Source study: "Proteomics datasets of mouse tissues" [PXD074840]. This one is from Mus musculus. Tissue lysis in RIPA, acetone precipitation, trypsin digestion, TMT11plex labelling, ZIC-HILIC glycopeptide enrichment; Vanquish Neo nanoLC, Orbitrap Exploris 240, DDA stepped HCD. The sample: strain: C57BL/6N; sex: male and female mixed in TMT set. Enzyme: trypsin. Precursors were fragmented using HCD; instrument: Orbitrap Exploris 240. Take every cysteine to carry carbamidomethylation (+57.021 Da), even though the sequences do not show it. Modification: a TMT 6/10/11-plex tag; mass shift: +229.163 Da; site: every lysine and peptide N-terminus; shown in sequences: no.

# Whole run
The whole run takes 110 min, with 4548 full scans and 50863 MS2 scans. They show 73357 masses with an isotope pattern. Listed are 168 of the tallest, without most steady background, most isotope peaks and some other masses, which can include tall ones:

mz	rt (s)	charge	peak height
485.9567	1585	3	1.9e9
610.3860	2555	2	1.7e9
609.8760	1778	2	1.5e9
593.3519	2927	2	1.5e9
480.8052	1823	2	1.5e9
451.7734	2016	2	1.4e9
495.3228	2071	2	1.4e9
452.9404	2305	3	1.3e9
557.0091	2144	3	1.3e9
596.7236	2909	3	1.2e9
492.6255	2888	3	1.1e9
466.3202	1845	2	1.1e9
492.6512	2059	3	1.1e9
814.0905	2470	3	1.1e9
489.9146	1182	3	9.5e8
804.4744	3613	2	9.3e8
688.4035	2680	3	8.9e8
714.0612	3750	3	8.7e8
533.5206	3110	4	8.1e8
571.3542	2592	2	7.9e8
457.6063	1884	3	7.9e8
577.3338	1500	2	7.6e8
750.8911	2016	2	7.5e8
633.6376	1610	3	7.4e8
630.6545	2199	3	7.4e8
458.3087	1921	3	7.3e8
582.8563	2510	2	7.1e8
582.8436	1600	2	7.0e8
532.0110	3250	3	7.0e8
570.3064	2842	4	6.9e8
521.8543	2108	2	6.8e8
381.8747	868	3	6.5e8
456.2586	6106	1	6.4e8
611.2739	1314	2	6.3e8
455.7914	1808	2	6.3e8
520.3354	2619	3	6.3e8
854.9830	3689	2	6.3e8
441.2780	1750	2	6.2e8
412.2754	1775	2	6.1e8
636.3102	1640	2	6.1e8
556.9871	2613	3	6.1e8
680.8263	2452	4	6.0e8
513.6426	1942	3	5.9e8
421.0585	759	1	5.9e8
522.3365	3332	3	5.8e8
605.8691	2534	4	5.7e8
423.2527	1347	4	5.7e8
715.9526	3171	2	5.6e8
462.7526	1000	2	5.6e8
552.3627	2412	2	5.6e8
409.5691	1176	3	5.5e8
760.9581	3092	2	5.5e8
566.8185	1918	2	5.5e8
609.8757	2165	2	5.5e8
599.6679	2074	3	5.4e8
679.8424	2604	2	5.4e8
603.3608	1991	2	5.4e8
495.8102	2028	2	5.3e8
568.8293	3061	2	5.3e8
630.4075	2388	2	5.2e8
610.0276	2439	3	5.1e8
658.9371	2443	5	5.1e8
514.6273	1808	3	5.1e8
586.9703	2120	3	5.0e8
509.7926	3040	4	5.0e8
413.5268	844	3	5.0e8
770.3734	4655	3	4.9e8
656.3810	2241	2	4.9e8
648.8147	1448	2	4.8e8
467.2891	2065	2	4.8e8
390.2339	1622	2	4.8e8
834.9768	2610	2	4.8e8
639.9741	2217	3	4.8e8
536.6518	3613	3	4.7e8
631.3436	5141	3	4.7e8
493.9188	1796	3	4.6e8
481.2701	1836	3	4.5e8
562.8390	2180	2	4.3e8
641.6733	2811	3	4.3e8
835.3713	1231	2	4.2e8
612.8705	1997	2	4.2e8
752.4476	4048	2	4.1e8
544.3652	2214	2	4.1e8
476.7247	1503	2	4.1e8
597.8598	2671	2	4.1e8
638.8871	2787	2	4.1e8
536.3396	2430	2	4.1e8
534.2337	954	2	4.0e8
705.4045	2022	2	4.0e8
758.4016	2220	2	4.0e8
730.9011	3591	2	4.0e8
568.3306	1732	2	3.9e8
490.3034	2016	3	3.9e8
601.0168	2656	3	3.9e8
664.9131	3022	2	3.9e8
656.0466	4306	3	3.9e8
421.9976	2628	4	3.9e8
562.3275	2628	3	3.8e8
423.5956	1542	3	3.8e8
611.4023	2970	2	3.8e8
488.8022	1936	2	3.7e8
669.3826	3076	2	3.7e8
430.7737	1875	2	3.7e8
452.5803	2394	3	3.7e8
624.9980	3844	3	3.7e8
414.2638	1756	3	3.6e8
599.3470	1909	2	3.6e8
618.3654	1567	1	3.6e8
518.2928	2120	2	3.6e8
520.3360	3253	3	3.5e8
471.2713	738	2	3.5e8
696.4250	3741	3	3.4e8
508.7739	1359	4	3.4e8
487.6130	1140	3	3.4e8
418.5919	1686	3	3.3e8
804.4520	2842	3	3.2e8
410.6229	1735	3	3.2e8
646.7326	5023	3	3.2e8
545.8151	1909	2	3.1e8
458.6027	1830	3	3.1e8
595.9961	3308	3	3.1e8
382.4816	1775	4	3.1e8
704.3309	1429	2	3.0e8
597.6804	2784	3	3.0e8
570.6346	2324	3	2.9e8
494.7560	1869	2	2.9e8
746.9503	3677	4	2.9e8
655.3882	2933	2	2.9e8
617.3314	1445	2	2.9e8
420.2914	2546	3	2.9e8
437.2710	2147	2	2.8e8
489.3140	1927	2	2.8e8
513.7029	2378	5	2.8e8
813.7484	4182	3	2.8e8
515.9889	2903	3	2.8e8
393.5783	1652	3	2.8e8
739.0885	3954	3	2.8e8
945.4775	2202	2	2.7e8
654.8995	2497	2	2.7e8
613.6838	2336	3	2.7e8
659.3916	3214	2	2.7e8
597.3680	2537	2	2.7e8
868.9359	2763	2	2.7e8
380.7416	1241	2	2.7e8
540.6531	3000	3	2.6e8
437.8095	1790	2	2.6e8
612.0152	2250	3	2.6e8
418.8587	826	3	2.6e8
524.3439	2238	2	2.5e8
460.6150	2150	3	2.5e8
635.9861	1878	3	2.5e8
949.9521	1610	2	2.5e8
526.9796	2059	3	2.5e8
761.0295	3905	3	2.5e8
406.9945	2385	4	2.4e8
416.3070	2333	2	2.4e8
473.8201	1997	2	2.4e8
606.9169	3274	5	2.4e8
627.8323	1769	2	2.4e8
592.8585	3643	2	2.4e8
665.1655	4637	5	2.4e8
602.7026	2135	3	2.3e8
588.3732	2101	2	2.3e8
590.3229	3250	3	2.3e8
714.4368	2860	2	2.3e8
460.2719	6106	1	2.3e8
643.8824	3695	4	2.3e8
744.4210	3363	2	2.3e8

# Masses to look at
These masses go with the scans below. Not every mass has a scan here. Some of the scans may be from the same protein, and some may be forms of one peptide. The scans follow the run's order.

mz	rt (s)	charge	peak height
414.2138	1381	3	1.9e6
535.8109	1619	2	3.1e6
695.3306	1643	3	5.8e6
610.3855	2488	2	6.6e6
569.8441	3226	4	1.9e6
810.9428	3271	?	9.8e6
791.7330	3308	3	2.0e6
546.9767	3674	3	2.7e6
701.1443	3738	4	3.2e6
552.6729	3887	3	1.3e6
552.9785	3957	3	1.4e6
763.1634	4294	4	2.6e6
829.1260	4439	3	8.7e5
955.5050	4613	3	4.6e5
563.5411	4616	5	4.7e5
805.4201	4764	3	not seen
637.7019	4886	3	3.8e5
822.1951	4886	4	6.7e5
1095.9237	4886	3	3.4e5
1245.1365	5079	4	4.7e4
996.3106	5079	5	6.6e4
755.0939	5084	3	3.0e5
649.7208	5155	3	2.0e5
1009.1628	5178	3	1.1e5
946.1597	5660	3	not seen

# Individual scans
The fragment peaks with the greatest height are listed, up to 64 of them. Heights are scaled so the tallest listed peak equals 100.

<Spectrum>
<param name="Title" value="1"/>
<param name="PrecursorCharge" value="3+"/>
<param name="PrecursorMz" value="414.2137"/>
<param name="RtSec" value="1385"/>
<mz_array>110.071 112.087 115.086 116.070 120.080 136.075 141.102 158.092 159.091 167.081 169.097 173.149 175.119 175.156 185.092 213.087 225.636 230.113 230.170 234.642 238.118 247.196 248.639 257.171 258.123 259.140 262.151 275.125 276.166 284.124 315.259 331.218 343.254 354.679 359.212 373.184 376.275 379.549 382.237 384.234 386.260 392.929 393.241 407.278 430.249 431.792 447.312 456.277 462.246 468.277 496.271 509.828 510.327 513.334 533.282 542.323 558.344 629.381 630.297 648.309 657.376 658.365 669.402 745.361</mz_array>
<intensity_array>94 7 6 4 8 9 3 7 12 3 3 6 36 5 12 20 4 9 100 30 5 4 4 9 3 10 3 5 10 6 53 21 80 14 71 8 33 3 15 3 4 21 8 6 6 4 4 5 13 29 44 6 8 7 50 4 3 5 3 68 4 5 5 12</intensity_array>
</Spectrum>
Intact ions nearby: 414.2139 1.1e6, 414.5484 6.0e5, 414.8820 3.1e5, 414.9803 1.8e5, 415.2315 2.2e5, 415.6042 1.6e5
Likeliest peptide: EHPDAWTR
ID confidence: firm, 99%
Identified fragments:
110.071  immonium H
112.087  immonium R-NH3
158.092  y1-NH3
159.091  immonium W
175.119  y1
185.092  internal PD-CO
213.087  internal PD
230.170  cleaved tag
248.639  b2^2
258.123  internal AW
259.140  y2-NH3
276.166  y2
284.124  internal PDA
331.218  a1
354.679  b4^2
359.212  b1
373.184  y6^2
462.246  y3
468.277  a2
496.271  b2
533.282  y4
630.297  y5-H2O
648.309  y5
745.361  y6

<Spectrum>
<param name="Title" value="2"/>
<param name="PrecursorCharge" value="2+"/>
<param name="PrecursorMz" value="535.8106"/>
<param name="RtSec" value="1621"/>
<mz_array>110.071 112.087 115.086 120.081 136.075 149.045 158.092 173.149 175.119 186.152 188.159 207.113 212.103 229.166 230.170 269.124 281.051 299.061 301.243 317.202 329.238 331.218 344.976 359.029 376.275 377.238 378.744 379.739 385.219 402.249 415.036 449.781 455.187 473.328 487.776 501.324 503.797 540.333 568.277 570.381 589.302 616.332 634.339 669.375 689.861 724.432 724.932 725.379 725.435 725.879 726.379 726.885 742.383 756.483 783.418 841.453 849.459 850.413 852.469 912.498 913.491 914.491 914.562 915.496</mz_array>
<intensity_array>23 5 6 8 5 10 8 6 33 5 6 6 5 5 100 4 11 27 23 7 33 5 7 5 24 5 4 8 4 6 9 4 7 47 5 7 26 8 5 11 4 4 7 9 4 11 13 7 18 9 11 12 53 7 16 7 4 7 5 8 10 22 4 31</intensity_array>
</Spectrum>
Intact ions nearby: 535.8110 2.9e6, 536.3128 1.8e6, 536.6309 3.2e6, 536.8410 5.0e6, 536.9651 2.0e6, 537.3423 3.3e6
Likeliest peptide: VPNENIR
ID confidence: firm, 99%
Identified fragments:
112.087  immonium R-NH3
158.092  y1-NH3
175.119  y1
230.170  cleaved tag
301.243  a1
329.238  b1
385.219  y3-NH3
402.249  y3
455.187  internal PNEN
540.333  b3
669.375  b4
742.383  y6
783.418  b5

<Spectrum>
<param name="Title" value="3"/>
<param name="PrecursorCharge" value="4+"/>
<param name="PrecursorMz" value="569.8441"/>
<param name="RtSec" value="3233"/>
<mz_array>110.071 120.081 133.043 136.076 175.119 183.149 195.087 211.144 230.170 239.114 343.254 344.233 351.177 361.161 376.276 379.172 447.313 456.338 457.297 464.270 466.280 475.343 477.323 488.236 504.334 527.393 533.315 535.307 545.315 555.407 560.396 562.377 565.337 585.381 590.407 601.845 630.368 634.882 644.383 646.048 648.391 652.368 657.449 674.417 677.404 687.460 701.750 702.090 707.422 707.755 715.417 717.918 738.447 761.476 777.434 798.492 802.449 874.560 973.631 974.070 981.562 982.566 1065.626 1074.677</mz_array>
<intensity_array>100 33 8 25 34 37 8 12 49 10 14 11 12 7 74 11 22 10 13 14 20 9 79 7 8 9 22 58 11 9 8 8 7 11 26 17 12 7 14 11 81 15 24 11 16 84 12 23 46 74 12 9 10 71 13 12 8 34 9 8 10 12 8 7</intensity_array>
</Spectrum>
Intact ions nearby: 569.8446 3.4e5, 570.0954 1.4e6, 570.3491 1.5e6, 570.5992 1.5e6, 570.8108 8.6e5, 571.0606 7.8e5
Likeliest peptide: AYAILLVTHGPSHPITK
ID confidence: firm, 99%
Identified fragments:
110.071  immonium H
136.076  immonium Y
183.149  internal PI-CO
195.087  internal HG
211.144  internal PI
230.170  cleaved tag
239.114  internal TH
344.233  y4^2
376.276  y1
379.172  internal HGPS
464.270  b2
477.323  y2
533.315  y8^2
535.307  b3
565.337  parent-H2O^4
590.407  y3
601.845  y9^2
634.882  b10^2
648.391  b4
652.368  y10^2
687.460  y4
717.918  b12-H2O^2
761.476  b5
874.560  b6
973.631  b7
1065.626  y8
1074.677  b8

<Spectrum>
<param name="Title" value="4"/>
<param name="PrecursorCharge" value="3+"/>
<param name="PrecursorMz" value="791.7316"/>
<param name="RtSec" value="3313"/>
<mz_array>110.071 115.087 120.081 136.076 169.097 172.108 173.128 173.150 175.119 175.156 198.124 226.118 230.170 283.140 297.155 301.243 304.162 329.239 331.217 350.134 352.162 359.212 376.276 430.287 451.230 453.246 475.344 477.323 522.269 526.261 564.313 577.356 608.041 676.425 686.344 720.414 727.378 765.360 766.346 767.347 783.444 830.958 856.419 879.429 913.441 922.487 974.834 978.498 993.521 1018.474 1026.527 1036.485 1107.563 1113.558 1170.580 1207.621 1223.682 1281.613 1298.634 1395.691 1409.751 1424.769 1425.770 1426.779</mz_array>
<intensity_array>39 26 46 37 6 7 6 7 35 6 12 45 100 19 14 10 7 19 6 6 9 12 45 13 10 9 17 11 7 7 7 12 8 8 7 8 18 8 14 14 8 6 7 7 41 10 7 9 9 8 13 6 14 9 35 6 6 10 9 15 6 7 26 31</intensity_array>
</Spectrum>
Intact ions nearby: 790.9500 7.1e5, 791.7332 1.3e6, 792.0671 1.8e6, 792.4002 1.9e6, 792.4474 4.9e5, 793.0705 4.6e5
Likeliest peptide: no reliable match

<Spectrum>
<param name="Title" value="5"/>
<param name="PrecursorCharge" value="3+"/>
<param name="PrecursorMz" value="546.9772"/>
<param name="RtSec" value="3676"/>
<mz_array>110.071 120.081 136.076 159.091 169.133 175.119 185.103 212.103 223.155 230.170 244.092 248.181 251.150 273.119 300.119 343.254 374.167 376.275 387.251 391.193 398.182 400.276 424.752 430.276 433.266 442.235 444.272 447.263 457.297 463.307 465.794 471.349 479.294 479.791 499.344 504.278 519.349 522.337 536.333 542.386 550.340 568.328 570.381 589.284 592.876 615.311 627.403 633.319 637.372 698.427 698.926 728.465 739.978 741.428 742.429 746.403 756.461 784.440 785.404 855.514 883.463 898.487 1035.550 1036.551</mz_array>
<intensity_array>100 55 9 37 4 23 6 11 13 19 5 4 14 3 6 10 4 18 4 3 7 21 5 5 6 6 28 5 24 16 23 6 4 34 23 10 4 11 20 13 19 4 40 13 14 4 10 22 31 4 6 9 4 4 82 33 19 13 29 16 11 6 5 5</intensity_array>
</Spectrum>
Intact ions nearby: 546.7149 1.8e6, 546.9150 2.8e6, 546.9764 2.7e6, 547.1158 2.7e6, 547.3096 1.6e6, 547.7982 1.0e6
Likeliest peptide: INLWHLEITDR
ID confidence: firm, 99%
Identified fragments:
110.071  immonium H
159.091  immonium W
175.119  y1
230.170  cleaved tag
273.119  y2-NH3
343.254  b1
374.167  y3-NH3
391.193  y3
442.235  y7^2
447.263  b5^2
457.297  b2
504.278  y4
542.386  a3
568.328  b7^2
570.381  b3
615.311  y5-H2O
633.319  y5
728.465  a4
746.403  y6
756.461  b4
883.463  y7

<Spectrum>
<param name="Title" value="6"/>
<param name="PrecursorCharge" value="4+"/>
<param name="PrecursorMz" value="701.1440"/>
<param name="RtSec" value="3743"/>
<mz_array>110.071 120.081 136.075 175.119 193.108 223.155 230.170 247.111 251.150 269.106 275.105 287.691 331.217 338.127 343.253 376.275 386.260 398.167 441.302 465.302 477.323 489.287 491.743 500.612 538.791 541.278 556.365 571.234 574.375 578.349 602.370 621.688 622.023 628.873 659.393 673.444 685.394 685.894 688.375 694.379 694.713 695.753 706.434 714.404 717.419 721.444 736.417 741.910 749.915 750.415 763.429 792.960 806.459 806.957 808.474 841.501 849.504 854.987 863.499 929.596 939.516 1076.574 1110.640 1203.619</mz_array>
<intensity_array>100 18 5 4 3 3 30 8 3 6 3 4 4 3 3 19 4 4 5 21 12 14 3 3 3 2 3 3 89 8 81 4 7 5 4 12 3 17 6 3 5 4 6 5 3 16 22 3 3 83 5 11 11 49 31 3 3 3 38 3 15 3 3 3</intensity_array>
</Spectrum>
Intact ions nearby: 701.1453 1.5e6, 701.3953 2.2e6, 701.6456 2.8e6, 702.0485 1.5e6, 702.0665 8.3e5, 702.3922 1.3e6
Likeliest peptide: GVWKPETNEILHMSFPTK
ID confidence: firm, 99%
Identified fragments:
110.071  immonium H
120.081  immonium F
223.155  internal LH-CO
230.170  cleaved tag
251.150  internal LH
269.106  internal HM
287.691  y3^2
376.275  y1
386.260  b2
465.302  b4^2
477.323  y2
538.791  y7^2
556.365  y3-H2O
571.234  internal PETNE
574.375  y3
578.349  b6^2
621.688  b12^3
622.023  b12^3 iso1
628.873  b7^2
685.894  b8^2
694.379  b14^3
694.713  b14^3 iso1
721.444  y4
750.415  b9^2
806.957  b10^2
808.474  y5
854.987  b11-NH3^2
863.499  b11^2
929.596  b4
939.516  y6
1076.574  y7

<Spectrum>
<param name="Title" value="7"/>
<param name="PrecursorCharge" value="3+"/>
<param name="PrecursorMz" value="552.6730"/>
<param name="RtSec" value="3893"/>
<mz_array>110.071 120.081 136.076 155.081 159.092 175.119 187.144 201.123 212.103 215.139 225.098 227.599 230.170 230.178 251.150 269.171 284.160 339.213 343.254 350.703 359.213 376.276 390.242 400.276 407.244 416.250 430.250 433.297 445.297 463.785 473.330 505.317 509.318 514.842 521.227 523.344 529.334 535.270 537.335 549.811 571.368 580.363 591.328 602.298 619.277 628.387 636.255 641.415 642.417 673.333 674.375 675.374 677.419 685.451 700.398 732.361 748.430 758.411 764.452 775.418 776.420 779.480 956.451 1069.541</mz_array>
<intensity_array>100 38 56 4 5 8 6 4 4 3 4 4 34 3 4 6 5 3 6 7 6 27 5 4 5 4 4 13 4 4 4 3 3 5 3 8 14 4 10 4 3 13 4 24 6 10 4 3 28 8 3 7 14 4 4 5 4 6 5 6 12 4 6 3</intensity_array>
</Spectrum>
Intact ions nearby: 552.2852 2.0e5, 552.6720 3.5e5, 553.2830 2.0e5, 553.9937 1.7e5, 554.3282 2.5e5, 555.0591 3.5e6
Likeliest peptide: WLIHLSPGFK
ID confidence: firm, 99%
Identified fragments:
110.071  immonium H
120.081  immonium F
155.081  internal PG
159.092  immonium W
201.123  internal LS
230.170  cleaved tag
251.150  internal IH
339.213  y4^2
376.276  y1
390.242  b4^2
416.250  b1
523.344  y2
529.334  b2
580.363  y3
642.417  b3
677.419  y4
764.452  y5
779.480  b4

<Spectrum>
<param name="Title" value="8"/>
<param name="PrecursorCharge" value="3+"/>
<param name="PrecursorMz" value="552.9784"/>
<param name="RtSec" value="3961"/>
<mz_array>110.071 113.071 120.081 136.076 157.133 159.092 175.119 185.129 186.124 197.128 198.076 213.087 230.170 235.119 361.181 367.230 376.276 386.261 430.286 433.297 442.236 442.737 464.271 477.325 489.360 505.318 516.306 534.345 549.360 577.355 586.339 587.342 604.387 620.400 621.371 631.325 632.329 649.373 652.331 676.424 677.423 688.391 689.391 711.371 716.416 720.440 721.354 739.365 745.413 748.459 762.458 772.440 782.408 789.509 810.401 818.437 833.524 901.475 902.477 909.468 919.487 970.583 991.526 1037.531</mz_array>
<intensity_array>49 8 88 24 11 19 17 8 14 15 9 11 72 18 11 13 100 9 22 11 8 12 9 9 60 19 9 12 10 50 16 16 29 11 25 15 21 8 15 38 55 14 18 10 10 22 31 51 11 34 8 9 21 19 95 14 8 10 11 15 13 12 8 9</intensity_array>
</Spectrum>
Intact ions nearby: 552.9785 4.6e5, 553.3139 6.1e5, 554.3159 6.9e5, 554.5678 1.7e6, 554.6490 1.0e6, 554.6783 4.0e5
Likeliest peptide: FSMGSAVAGMLK
ID confidence: firm, 99%
Identified fragments:
120.081  immonium F
230.170  cleaved tag
376.276  y1
464.271  b2
489.360  y2
620.400  y3
632.329  y11-NH3^2
652.331  b4
677.423  y4
711.371  a5
721.354  b5-H2O
739.365  b5
748.459  y5
782.408  a6
810.401  b6
909.468  b7
1037.531  b9

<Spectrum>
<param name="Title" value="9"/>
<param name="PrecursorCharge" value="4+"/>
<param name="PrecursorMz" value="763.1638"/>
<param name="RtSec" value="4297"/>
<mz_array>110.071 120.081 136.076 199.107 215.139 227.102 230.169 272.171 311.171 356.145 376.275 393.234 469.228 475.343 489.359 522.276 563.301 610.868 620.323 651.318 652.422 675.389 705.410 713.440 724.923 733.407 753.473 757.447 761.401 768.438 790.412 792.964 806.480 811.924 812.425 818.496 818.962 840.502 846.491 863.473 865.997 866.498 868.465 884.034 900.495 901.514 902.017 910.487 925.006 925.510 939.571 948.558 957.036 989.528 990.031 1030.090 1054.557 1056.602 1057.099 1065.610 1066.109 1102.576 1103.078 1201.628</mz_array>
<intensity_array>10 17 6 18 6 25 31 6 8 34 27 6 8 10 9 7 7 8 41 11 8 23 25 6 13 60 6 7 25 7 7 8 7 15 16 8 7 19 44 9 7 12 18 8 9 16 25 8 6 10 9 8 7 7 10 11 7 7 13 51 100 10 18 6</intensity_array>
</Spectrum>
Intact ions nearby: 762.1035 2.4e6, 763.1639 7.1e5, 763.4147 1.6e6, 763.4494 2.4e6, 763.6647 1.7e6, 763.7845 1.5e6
Likeliest peptide: FGEGLLPEEILTPTLYHGYYVRPR
ID confidence: good, 90%
Identified fragments:
110.071  immonium H
120.081  immonium F
136.076  immonium Y
230.169  cleaved tag
272.171  y2
356.145  internal PEE
469.228  internal LPEE
563.301  b3
620.323  b4
705.410  a5
733.407  b5
761.401  y12^2
811.924  y13^2
812.425  y13^2 iso1
818.496  a6
846.491  b6
868.465  y14^2
910.487  y7
925.006  y15^2
925.510  y15^2 iso1
989.528  y16^2
990.031  y16^2 iso1
1102.576  y18^2
1103.078  y18^2 iso1
1201.628  b9

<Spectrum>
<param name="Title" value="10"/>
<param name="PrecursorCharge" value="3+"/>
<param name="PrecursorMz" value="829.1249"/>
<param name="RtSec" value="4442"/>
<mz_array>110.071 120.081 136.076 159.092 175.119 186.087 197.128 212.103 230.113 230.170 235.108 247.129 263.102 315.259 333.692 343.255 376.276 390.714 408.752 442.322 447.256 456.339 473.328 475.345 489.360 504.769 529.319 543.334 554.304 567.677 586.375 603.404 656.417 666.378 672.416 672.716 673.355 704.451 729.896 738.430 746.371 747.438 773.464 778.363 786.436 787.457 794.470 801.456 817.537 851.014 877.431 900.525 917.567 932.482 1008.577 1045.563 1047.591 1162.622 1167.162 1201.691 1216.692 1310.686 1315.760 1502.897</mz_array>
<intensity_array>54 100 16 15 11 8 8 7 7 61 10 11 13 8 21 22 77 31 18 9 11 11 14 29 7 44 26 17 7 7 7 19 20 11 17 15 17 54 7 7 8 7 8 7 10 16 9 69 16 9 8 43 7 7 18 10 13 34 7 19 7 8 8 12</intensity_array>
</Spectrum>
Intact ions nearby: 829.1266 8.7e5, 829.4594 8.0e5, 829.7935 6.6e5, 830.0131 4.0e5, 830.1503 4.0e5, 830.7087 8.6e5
Likeliest peptide: LLSEEVFDFSSGQITQVK
ID confidence: firm, 99%
Identified fragments:
120.081  immonium F
186.087  internal GQ
212.103  internal TQ-H2O
230.113  internal TQ
230.170  cleaved tag
235.108  internal FS
263.102  internal FD
315.259  a1
343.255  b1
376.276  y1
456.339  b2
475.345  y2
586.375  y3-NH3
603.404  y3
672.416  b4
704.451  y4
773.464  a5
801.456  b5
817.537  y5
900.525  b6
1047.591  b7
1162.622  b8

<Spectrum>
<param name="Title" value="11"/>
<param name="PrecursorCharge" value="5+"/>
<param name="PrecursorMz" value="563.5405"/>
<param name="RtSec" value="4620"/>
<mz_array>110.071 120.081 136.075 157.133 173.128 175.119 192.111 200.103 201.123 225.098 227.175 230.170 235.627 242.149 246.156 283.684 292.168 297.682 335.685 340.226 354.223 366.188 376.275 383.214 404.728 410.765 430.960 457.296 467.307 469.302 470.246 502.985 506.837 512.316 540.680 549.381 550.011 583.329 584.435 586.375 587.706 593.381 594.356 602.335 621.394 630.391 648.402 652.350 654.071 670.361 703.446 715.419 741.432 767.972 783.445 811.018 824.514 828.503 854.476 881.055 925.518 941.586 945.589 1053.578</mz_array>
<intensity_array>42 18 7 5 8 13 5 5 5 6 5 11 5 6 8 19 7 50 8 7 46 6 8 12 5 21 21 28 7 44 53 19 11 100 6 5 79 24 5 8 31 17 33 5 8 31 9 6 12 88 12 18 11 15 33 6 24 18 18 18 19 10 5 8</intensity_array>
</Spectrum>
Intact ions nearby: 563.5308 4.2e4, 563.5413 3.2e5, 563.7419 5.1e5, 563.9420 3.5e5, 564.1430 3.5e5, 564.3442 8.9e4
Likeliest peptide: GIGHLLLKDELLQAALSLSHAR
ID confidence: firm, 99%
Identified fragments:
110.071  immonium H
173.128  internal LS-CO
175.119  y1
192.111  y3^2
200.103  internal QA
201.123  internal LS
225.098  internal SH
227.175  internal LL
230.170  cleaved tag
235.627  y4^2
242.149  internal LQ
246.156  y2
292.168  y5^2
297.682  b4^2
335.685  y6^2
354.223  b5^2
366.188  y3-NH3
383.214  y3
410.765  b6^2
430.960  b8^3
457.296  b3
467.307  b7^2
469.302  b9^3
470.246  y4
512.316  b10^3
550.011  b11^3
583.329  y5
584.435  internal LLK
586.375  internal LKD
587.706  b12^3
594.356  b4
602.335  internal KDE
630.391  b13^3
652.350  y6-H2O
654.071  b14^3
670.361  y6
703.446  b9^2
715.419  internal LKDE
767.972  b10^2
783.445  y7
824.514  b11^2
854.476  y8
881.055  b12^2
925.518  y9
1053.578  y10

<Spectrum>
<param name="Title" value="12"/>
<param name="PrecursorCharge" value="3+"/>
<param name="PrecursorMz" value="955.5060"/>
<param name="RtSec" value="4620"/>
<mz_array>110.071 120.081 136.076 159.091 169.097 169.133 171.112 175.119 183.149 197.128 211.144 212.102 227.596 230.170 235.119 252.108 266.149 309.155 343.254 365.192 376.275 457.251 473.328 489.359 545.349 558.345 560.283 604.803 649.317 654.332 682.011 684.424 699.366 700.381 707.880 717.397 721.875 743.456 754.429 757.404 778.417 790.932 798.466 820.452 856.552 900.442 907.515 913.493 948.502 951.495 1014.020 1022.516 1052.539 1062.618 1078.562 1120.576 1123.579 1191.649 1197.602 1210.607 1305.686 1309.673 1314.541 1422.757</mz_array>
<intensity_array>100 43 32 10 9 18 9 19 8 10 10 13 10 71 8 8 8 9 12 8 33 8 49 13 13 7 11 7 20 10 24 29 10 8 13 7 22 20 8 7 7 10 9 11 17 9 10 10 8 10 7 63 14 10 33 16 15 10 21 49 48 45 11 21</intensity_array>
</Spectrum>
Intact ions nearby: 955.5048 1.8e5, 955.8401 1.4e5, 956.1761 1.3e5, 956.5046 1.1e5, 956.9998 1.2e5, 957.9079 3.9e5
Likeliest peptide: LTTPTYGDLNHLVSATMSGVTTSLR
ID confidence: firm, 99%
Identified fragments:
110.071  immonium H
136.076  immonium Y
175.119  y1
230.170  cleaved tag
252.108  internal NH
343.254  b1
365.192  internal LNH
545.349  b3
721.875  b11^2
778.417  b12^2
820.452  y8
948.502  b16-H2O^2
951.495  y9
1014.020  b17-H2O^2
1052.539  y10
1078.562  b8
1123.579  y11
1191.649  b9
1210.607  y12
1305.686  b10
1309.673  y13
1422.757  y14

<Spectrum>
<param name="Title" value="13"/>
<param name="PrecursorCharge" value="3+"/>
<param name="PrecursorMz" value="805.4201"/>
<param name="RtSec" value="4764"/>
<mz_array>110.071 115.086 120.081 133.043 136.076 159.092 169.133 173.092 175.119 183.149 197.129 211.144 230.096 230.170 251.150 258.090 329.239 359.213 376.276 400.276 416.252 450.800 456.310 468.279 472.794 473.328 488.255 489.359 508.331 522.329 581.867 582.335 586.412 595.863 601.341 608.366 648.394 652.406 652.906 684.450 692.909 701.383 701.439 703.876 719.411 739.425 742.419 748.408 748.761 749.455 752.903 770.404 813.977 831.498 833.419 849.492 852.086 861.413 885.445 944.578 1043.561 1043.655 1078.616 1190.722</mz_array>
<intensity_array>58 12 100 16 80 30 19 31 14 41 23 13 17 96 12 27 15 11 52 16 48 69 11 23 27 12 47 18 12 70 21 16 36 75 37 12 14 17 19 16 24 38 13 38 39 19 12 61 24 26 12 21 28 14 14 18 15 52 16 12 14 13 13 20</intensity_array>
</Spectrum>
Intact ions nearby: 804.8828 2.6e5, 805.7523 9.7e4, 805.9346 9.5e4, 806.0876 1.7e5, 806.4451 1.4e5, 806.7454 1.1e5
Likeliest peptide: VAWDCPIYPVVPVHLDGTF
ID confidence: good, 90%
Identified fragments:
110.071  immonium H
120.081  immonium F
133.043  immonium C(cam)
136.076  immonium Y
159.092  immonium W
230.170  cleaved tag
329.239  b1
400.276  b2
701.383  b4
833.419  a5
861.413  b5
885.445  y8

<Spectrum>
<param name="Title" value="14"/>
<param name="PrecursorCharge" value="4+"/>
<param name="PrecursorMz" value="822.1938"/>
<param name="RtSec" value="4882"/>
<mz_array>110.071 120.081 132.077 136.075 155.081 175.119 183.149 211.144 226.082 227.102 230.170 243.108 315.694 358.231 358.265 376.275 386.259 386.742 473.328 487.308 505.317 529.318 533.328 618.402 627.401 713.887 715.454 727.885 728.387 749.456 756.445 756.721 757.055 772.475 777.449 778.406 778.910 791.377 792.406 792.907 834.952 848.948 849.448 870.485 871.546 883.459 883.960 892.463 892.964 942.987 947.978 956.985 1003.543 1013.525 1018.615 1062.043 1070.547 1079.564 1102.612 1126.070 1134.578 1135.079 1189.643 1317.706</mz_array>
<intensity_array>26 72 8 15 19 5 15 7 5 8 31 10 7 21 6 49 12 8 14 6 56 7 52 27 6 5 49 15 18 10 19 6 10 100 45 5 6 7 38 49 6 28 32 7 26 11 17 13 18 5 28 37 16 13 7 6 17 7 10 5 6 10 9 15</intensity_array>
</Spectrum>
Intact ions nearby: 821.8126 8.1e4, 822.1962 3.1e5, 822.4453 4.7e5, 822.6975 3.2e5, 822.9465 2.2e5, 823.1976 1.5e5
Likeliest peptide: GVFPFPEVSQHELSEINQFVGPLEK
ID confidence: firm, 99%
Identified fragments:
110.071  immonium H
120.081  immonium F
155.081  internal GP
183.149  internal PL-CO
211.144  internal PL
227.102  internal PE
230.170  cleaved tag
243.108  internal NQ
358.231  y4^2
358.265  a2
376.275  y1
386.259  b2
386.742  y5^2
487.308  y2-H2O
505.317  y2
533.328  b3
618.402  y3
715.454  y4
727.885  b11^2
728.387  b11^2 iso1
749.456  a5
772.475  y5
777.449  b5
792.406  b12^2
792.907  b12^2 iso1
848.948  b13^2
849.448  b13^2 iso1
871.546  y6
883.459  b14-H2O^2
883.960  b14-H2O^2 iso1
892.463  b14^2
892.964  b14^2 iso1
947.978  b15-H2O^2
956.985  b15^2
1003.543  b7
1013.525  b16^2
1018.615  y7
1062.043  b17-NH3^2
1070.547  b17^2
1102.612  b8
1126.070  b18-NH3^2
1134.578  b18^2
1135.079  b18^2 iso1
1189.643  b9
1317.706  b10

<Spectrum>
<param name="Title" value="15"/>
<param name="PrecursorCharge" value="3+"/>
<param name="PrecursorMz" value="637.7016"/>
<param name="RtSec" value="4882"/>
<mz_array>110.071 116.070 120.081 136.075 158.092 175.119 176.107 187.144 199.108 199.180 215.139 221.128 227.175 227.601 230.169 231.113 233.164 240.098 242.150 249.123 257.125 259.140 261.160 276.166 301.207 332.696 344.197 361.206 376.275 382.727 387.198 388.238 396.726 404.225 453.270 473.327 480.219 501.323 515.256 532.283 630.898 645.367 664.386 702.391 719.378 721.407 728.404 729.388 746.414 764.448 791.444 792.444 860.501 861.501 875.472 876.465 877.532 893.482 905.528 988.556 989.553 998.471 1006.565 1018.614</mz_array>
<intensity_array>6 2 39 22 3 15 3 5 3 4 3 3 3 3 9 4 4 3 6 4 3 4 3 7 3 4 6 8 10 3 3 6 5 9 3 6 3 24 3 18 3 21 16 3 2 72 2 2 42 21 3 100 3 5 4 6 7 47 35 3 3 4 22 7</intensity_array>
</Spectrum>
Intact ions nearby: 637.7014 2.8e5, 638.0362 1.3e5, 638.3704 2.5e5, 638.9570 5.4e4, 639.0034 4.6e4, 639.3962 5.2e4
Likeliest peptide: ASLYGAILFTLQQTR
ID confidence: firm, 99%
Identified fragments:
120.081  immonium F
136.075  immonium Y
158.092  y1-NH3
175.119  y1
187.144  internal TL-CO
199.180  internal IL-CO
215.139  internal TL
221.128  internal FT-CO
227.175  internal IL
230.169  cleaved tag
231.113  internal FT-H2O
233.164  internal LF-CO
242.150  internal LQ
249.123  internal FT
257.125  internal QQ
259.140  y2-NH3
261.160  internal LF
276.166  y2
301.207  b1
387.198  y3-NH3
388.238  b2
404.225  y3
473.327  a3
501.323  b3
515.256  y4-NH3
532.283  y4
645.367  y5
664.386  b4
721.407  b5
728.404  y6-H2O
729.388  y6-NH3
746.414  y6
764.448  a6
792.444  b6
875.472  y7-H2O
877.532  a7
893.482  y7
905.528  b7
988.556  y8-H2O
989.553  y8-H2O iso1
1006.565  y8
1018.614  b8

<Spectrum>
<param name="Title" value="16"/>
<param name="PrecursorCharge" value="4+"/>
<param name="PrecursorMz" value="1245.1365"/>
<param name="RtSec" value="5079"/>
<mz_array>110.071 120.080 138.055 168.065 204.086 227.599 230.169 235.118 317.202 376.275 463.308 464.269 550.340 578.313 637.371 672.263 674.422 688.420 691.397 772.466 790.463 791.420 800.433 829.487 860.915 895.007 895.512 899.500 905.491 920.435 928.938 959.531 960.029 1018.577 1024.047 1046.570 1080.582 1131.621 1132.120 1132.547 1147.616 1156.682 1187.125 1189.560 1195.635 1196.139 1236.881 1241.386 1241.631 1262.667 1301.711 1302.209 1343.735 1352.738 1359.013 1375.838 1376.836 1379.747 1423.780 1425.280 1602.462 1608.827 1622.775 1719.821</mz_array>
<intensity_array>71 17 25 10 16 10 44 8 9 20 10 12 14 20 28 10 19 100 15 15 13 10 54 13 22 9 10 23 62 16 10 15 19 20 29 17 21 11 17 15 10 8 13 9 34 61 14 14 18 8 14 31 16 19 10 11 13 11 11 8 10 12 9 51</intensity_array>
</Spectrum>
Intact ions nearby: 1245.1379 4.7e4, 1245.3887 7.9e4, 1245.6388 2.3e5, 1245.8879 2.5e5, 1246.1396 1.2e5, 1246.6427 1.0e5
Likeliest peptide: SFNIVDIKPANMEELTEVITAAEFHPNSCNTFVYSSSK
ID confidence: firm, 99%
Identified fragments:
110.071  immonium H
120.080  immonium F
230.169  cleaved tag
235.118  internal HP
317.202  b1
376.275  y1
463.308  y2
464.269  b2
550.340  y3
578.313  b3
637.371  y4
672.263  internal PANMEE
688.420  b8^2
691.397  b4
772.466  b10^2
790.463  b5
800.433  y5
829.487  b11^2
895.007  b12^2
895.512  b12^2 iso1
899.500  y6
905.491  b6
920.435  y14-NH3^2
928.938  y14^2
959.531  b13^2
960.029  b13^2 iso1
1018.577  b7
1024.047  b14^2
1046.570  y7
1080.582  b15^2
1147.616  y8
1187.125  b17-NH3^2
1195.635  b17^2
1196.139  b17^2 iso1
1301.711  b19^2
1302.209  b19^2 iso1
1375.838  b8
1376.836  b8 iso1
1622.775  y12
1719.821  y13

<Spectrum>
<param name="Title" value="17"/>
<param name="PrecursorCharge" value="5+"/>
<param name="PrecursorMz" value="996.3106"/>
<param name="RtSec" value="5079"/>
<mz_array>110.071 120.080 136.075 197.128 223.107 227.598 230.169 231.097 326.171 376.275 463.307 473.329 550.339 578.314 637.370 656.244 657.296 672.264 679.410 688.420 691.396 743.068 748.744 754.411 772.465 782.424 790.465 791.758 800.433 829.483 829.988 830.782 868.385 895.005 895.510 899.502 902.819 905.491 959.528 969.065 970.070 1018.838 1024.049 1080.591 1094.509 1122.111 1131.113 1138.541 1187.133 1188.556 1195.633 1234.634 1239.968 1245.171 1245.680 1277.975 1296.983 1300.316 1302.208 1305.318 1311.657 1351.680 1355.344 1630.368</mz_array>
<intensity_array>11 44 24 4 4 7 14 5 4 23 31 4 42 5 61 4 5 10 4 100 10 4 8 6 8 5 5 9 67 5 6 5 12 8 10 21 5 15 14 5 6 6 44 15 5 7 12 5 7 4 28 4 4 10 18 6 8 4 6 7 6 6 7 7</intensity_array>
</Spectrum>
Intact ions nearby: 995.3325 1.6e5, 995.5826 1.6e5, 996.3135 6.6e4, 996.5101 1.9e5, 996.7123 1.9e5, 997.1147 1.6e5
Same neutral mass as scan 16, in a different charge state and at about the same time. Recurring here: that scan's b15^2, b17^2, y1, y2, y3, y4, y5 and y6.
Likeliest peptide: SFNIVDIKPANMEELTEVITAAEFHPNSCNTFVYSSSK
ID confidence: firm, 99%
Identified fragments:
110.071  immonium H
120.080  immonium F
136.075  immonium Y
230.169  cleaved tag
231.097  internal TE
376.275  y1
463.307  y2
550.339  y3
578.314  b3
637.370  y4
672.264  internal PANMEE
679.410  b8-H2O^2
688.420  b8^2
691.396  b4
772.465  b10^2
782.424  y5-H2O
790.465  b5
800.433  y5
829.483  b11^2
829.988  b11^2 iso1
895.005  b12^2
895.510  b12^2 iso1
899.502  y6
905.491  b6
959.528  b13^2
1024.049  b14^2
1080.591  b15^2
1122.111  b16-H2O^2
1131.113  b16^2
1188.556  y19^2
1195.633  b17^2
1245.171  b18^2
1245.680  b18^2 iso1

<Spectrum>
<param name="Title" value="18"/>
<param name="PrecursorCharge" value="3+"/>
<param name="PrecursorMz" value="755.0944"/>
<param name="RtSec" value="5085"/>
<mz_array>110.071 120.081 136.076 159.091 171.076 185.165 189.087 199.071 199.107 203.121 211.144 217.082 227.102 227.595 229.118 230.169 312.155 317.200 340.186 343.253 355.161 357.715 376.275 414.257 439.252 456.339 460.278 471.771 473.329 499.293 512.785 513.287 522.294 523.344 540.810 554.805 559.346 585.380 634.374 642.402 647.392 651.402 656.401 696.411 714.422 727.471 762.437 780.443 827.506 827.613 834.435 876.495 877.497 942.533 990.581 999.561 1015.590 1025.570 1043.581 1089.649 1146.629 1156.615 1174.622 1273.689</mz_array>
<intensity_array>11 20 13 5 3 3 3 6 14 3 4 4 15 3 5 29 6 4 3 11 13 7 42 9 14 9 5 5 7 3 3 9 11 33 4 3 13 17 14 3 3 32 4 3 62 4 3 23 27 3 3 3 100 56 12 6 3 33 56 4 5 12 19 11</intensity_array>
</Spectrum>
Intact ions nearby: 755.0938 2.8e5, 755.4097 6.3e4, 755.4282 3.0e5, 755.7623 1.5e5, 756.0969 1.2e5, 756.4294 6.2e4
Likeliest peptide: ILEEIDTMVLPEQFK
ID confidence: firm, 99%
Identified fragments:
120.081  immonium F
189.087  internal DT-CO
199.071  internal DT-H2O
199.107  internal PE-CO
211.144  internal LP
217.082  internal DT
227.102  internal PE
229.118  internal ID
230.169  cleaved tag
340.186  internal LPE
343.253  b1
355.161  internal PEQ
376.275  y1
439.252  y5^2
456.339  b2
523.344  y2
585.380  b3
634.374  y3-NH3
651.402  y3
696.411  b4-H2O
714.422  b4
762.437  y4-H2O
780.443  y4
827.506  b5
877.497  y5
942.533  b6
990.581  y6
1015.590  a7
1025.570  b7-H2O
1043.581  b7
1089.649  y7
1146.629  a8
1156.615  b8-H2O
1174.622  b8
1273.689  b9

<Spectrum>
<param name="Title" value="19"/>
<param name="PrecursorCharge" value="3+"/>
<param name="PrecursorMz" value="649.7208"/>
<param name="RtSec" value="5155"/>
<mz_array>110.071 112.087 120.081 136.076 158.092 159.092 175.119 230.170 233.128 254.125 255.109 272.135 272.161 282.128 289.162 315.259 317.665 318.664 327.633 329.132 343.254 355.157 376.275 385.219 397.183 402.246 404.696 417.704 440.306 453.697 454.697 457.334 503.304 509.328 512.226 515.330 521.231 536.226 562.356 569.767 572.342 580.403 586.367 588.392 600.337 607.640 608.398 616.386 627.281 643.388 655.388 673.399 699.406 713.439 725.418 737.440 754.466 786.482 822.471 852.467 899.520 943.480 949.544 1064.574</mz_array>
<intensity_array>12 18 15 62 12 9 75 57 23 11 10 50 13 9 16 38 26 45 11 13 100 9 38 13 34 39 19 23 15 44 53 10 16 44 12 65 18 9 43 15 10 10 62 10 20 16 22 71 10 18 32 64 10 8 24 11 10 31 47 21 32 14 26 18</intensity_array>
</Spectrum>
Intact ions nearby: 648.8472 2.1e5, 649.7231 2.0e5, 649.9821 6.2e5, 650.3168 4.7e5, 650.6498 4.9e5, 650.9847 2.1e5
Likeliest peptide: VSSLPWLLPYWK
ID confidence: firm, 99%
Identified fragments:
136.076  immonium Y
159.092  immonium W
230.170  cleaved tag
376.275  y1
503.304  b3
562.356  y2
588.392  a4
616.386  b4
713.439  b5
725.418  y3
822.471  y4
899.520  b6

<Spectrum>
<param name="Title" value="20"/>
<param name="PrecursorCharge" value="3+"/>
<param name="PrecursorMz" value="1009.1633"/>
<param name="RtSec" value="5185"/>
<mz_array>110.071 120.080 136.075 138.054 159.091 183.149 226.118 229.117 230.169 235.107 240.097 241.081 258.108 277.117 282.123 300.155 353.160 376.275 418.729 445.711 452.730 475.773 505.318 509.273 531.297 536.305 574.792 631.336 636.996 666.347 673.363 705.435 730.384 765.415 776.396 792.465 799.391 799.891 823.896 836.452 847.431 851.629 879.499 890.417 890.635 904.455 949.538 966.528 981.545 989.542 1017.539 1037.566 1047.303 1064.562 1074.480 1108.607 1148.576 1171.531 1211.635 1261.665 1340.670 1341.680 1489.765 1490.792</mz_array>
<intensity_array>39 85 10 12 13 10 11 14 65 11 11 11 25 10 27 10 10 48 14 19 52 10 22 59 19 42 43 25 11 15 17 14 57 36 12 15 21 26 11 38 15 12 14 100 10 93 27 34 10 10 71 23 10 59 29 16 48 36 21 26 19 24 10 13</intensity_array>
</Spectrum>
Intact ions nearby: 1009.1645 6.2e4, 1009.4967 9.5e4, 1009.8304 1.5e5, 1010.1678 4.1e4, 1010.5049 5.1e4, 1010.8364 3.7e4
Likeliest peptide: not identified

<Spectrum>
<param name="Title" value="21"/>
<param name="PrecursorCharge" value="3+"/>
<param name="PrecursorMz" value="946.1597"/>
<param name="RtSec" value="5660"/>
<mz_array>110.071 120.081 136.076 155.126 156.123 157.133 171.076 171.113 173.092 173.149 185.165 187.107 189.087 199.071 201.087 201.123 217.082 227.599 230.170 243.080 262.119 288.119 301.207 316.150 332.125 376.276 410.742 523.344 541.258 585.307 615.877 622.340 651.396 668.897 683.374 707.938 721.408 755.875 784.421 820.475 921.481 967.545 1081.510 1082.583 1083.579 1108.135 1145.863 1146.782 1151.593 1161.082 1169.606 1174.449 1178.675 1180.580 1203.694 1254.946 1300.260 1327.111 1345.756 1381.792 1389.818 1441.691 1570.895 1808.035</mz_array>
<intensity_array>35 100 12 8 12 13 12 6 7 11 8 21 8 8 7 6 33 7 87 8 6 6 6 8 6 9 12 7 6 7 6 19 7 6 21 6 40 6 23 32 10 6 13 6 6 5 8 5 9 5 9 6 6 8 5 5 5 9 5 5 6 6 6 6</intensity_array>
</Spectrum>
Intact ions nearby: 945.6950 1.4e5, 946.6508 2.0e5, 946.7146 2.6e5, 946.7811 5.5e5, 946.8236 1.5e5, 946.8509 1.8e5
Likeliest peptide: AYSAVVFDSLINFVCHTCFK
ID confidence: firm, 99%
Identified fragments:
110.071  immonium H
120.081  immonium F
136.076  immonium Y
171.113  internal AV
201.123  internal SL
230.170  cleaved tag
262.119  internal NF
301.207  b1
316.150  internal DSL
376.276  y1
523.344  y2
541.258  y6^2
622.340  b4
683.374  y3
721.408  b5
784.421  y4
820.475  b6
921.481  y5
967.545  b7
1081.510  y6
1151.593  b9-H2O
1169.606  b9
1180.580  y7
1441.691  y9

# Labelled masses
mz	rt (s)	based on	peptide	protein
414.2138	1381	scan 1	EHPDAWTR	Xpo1
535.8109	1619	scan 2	VPNENIR	Smyd1
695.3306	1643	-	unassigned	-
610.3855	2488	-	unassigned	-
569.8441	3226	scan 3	AYAILLVTHGPSHPITK	Smyd1
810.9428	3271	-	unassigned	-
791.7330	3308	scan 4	unassigned	-
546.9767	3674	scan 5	INLWHLEITDR	Ppp2r2a (or a close relative)
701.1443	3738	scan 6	GVWKPETNEILHMSFPTK	Tmem38a
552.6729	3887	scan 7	WLIHLSPGFK	Bles03
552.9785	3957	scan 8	FSMGSAVAGMLK	Acad9
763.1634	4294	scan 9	FGEGLLPEEILTPTLYHGYYVRPR	Hspb2
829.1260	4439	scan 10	LLSEEVFDFSSGQITQVK	Xpo1
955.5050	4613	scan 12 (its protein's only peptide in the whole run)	LTTPTYGDLNHLVSATMSGVTTSLR	Tubb6 (rests on one peptide)
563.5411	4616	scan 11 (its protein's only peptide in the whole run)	GIGHLLLKDELLQAALSLSHAR	Dglucy (rests on one peptide)
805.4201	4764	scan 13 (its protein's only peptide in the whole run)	VAWDCPIYPVVPVHLDGTF	Ear6 (rests on one peptide)
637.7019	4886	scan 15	ASLYGAILFTLQQTR	Tmem38a
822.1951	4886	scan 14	GVFPFPEVSQHELSEINQFVGPLEK	Acad9
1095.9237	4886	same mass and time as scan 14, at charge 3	GVFPFPEVSQHELSEINQFVGPLEK	Acad9
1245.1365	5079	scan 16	SFNIVDIKPANMEELTEVITAAEFHPNSCNTFVYSSSK	Ppp2r2a
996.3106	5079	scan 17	SFNIVDIKPANMEELTEVITAAEFHPNSCNTFVYSSSK	Ppp2r2a
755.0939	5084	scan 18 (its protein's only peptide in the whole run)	ILEEIDTMVLPEQFK	Bag1 (rests on one peptide)
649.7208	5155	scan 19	VSSLPWLLPYWK	Iah1
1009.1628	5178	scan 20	unassigned	-
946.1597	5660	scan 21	AYSAVVFDSLINFVCHTCFK	Smyd1

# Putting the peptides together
- Scans 1 and 10: 2 peptides of Exportin-1 (Xpo1, Q6P5F9). These scans cover residues 55-62 and 173-190 of its 1071 residues.
- Scans 2, 3 and 21: 3 peptides of Histone-lysine N-methyltransferase Smyd1 (Smyd1, P97443). These scans cover residues 38-57, 99-105 and 419-435 of its 490 residues.
- Scans 5, 16 and 17: 2 peptides of Serine/threonine-protein phosphatase 2A 55 kDa regulatory subunit B alpha isoform (Ppp2r2a, Q6P1F6). These scans cover residues 200-248 of its 447 residues. 1 of the peptides could also come from a close relative.
- Scans 6 and 15: 2 peptides of Trimeric intracellular cation channel type A (Tmem38a, Q3TMP8). These scans cover residues 171-203 of its 298 residues.
- Scans 8 and 14: 2 peptides of Complex I assembly factor ACAD9, mitochondrial (Acad9, Q8JZN5). These scans cover residues 56-80 and 309-320 of its 625 residues.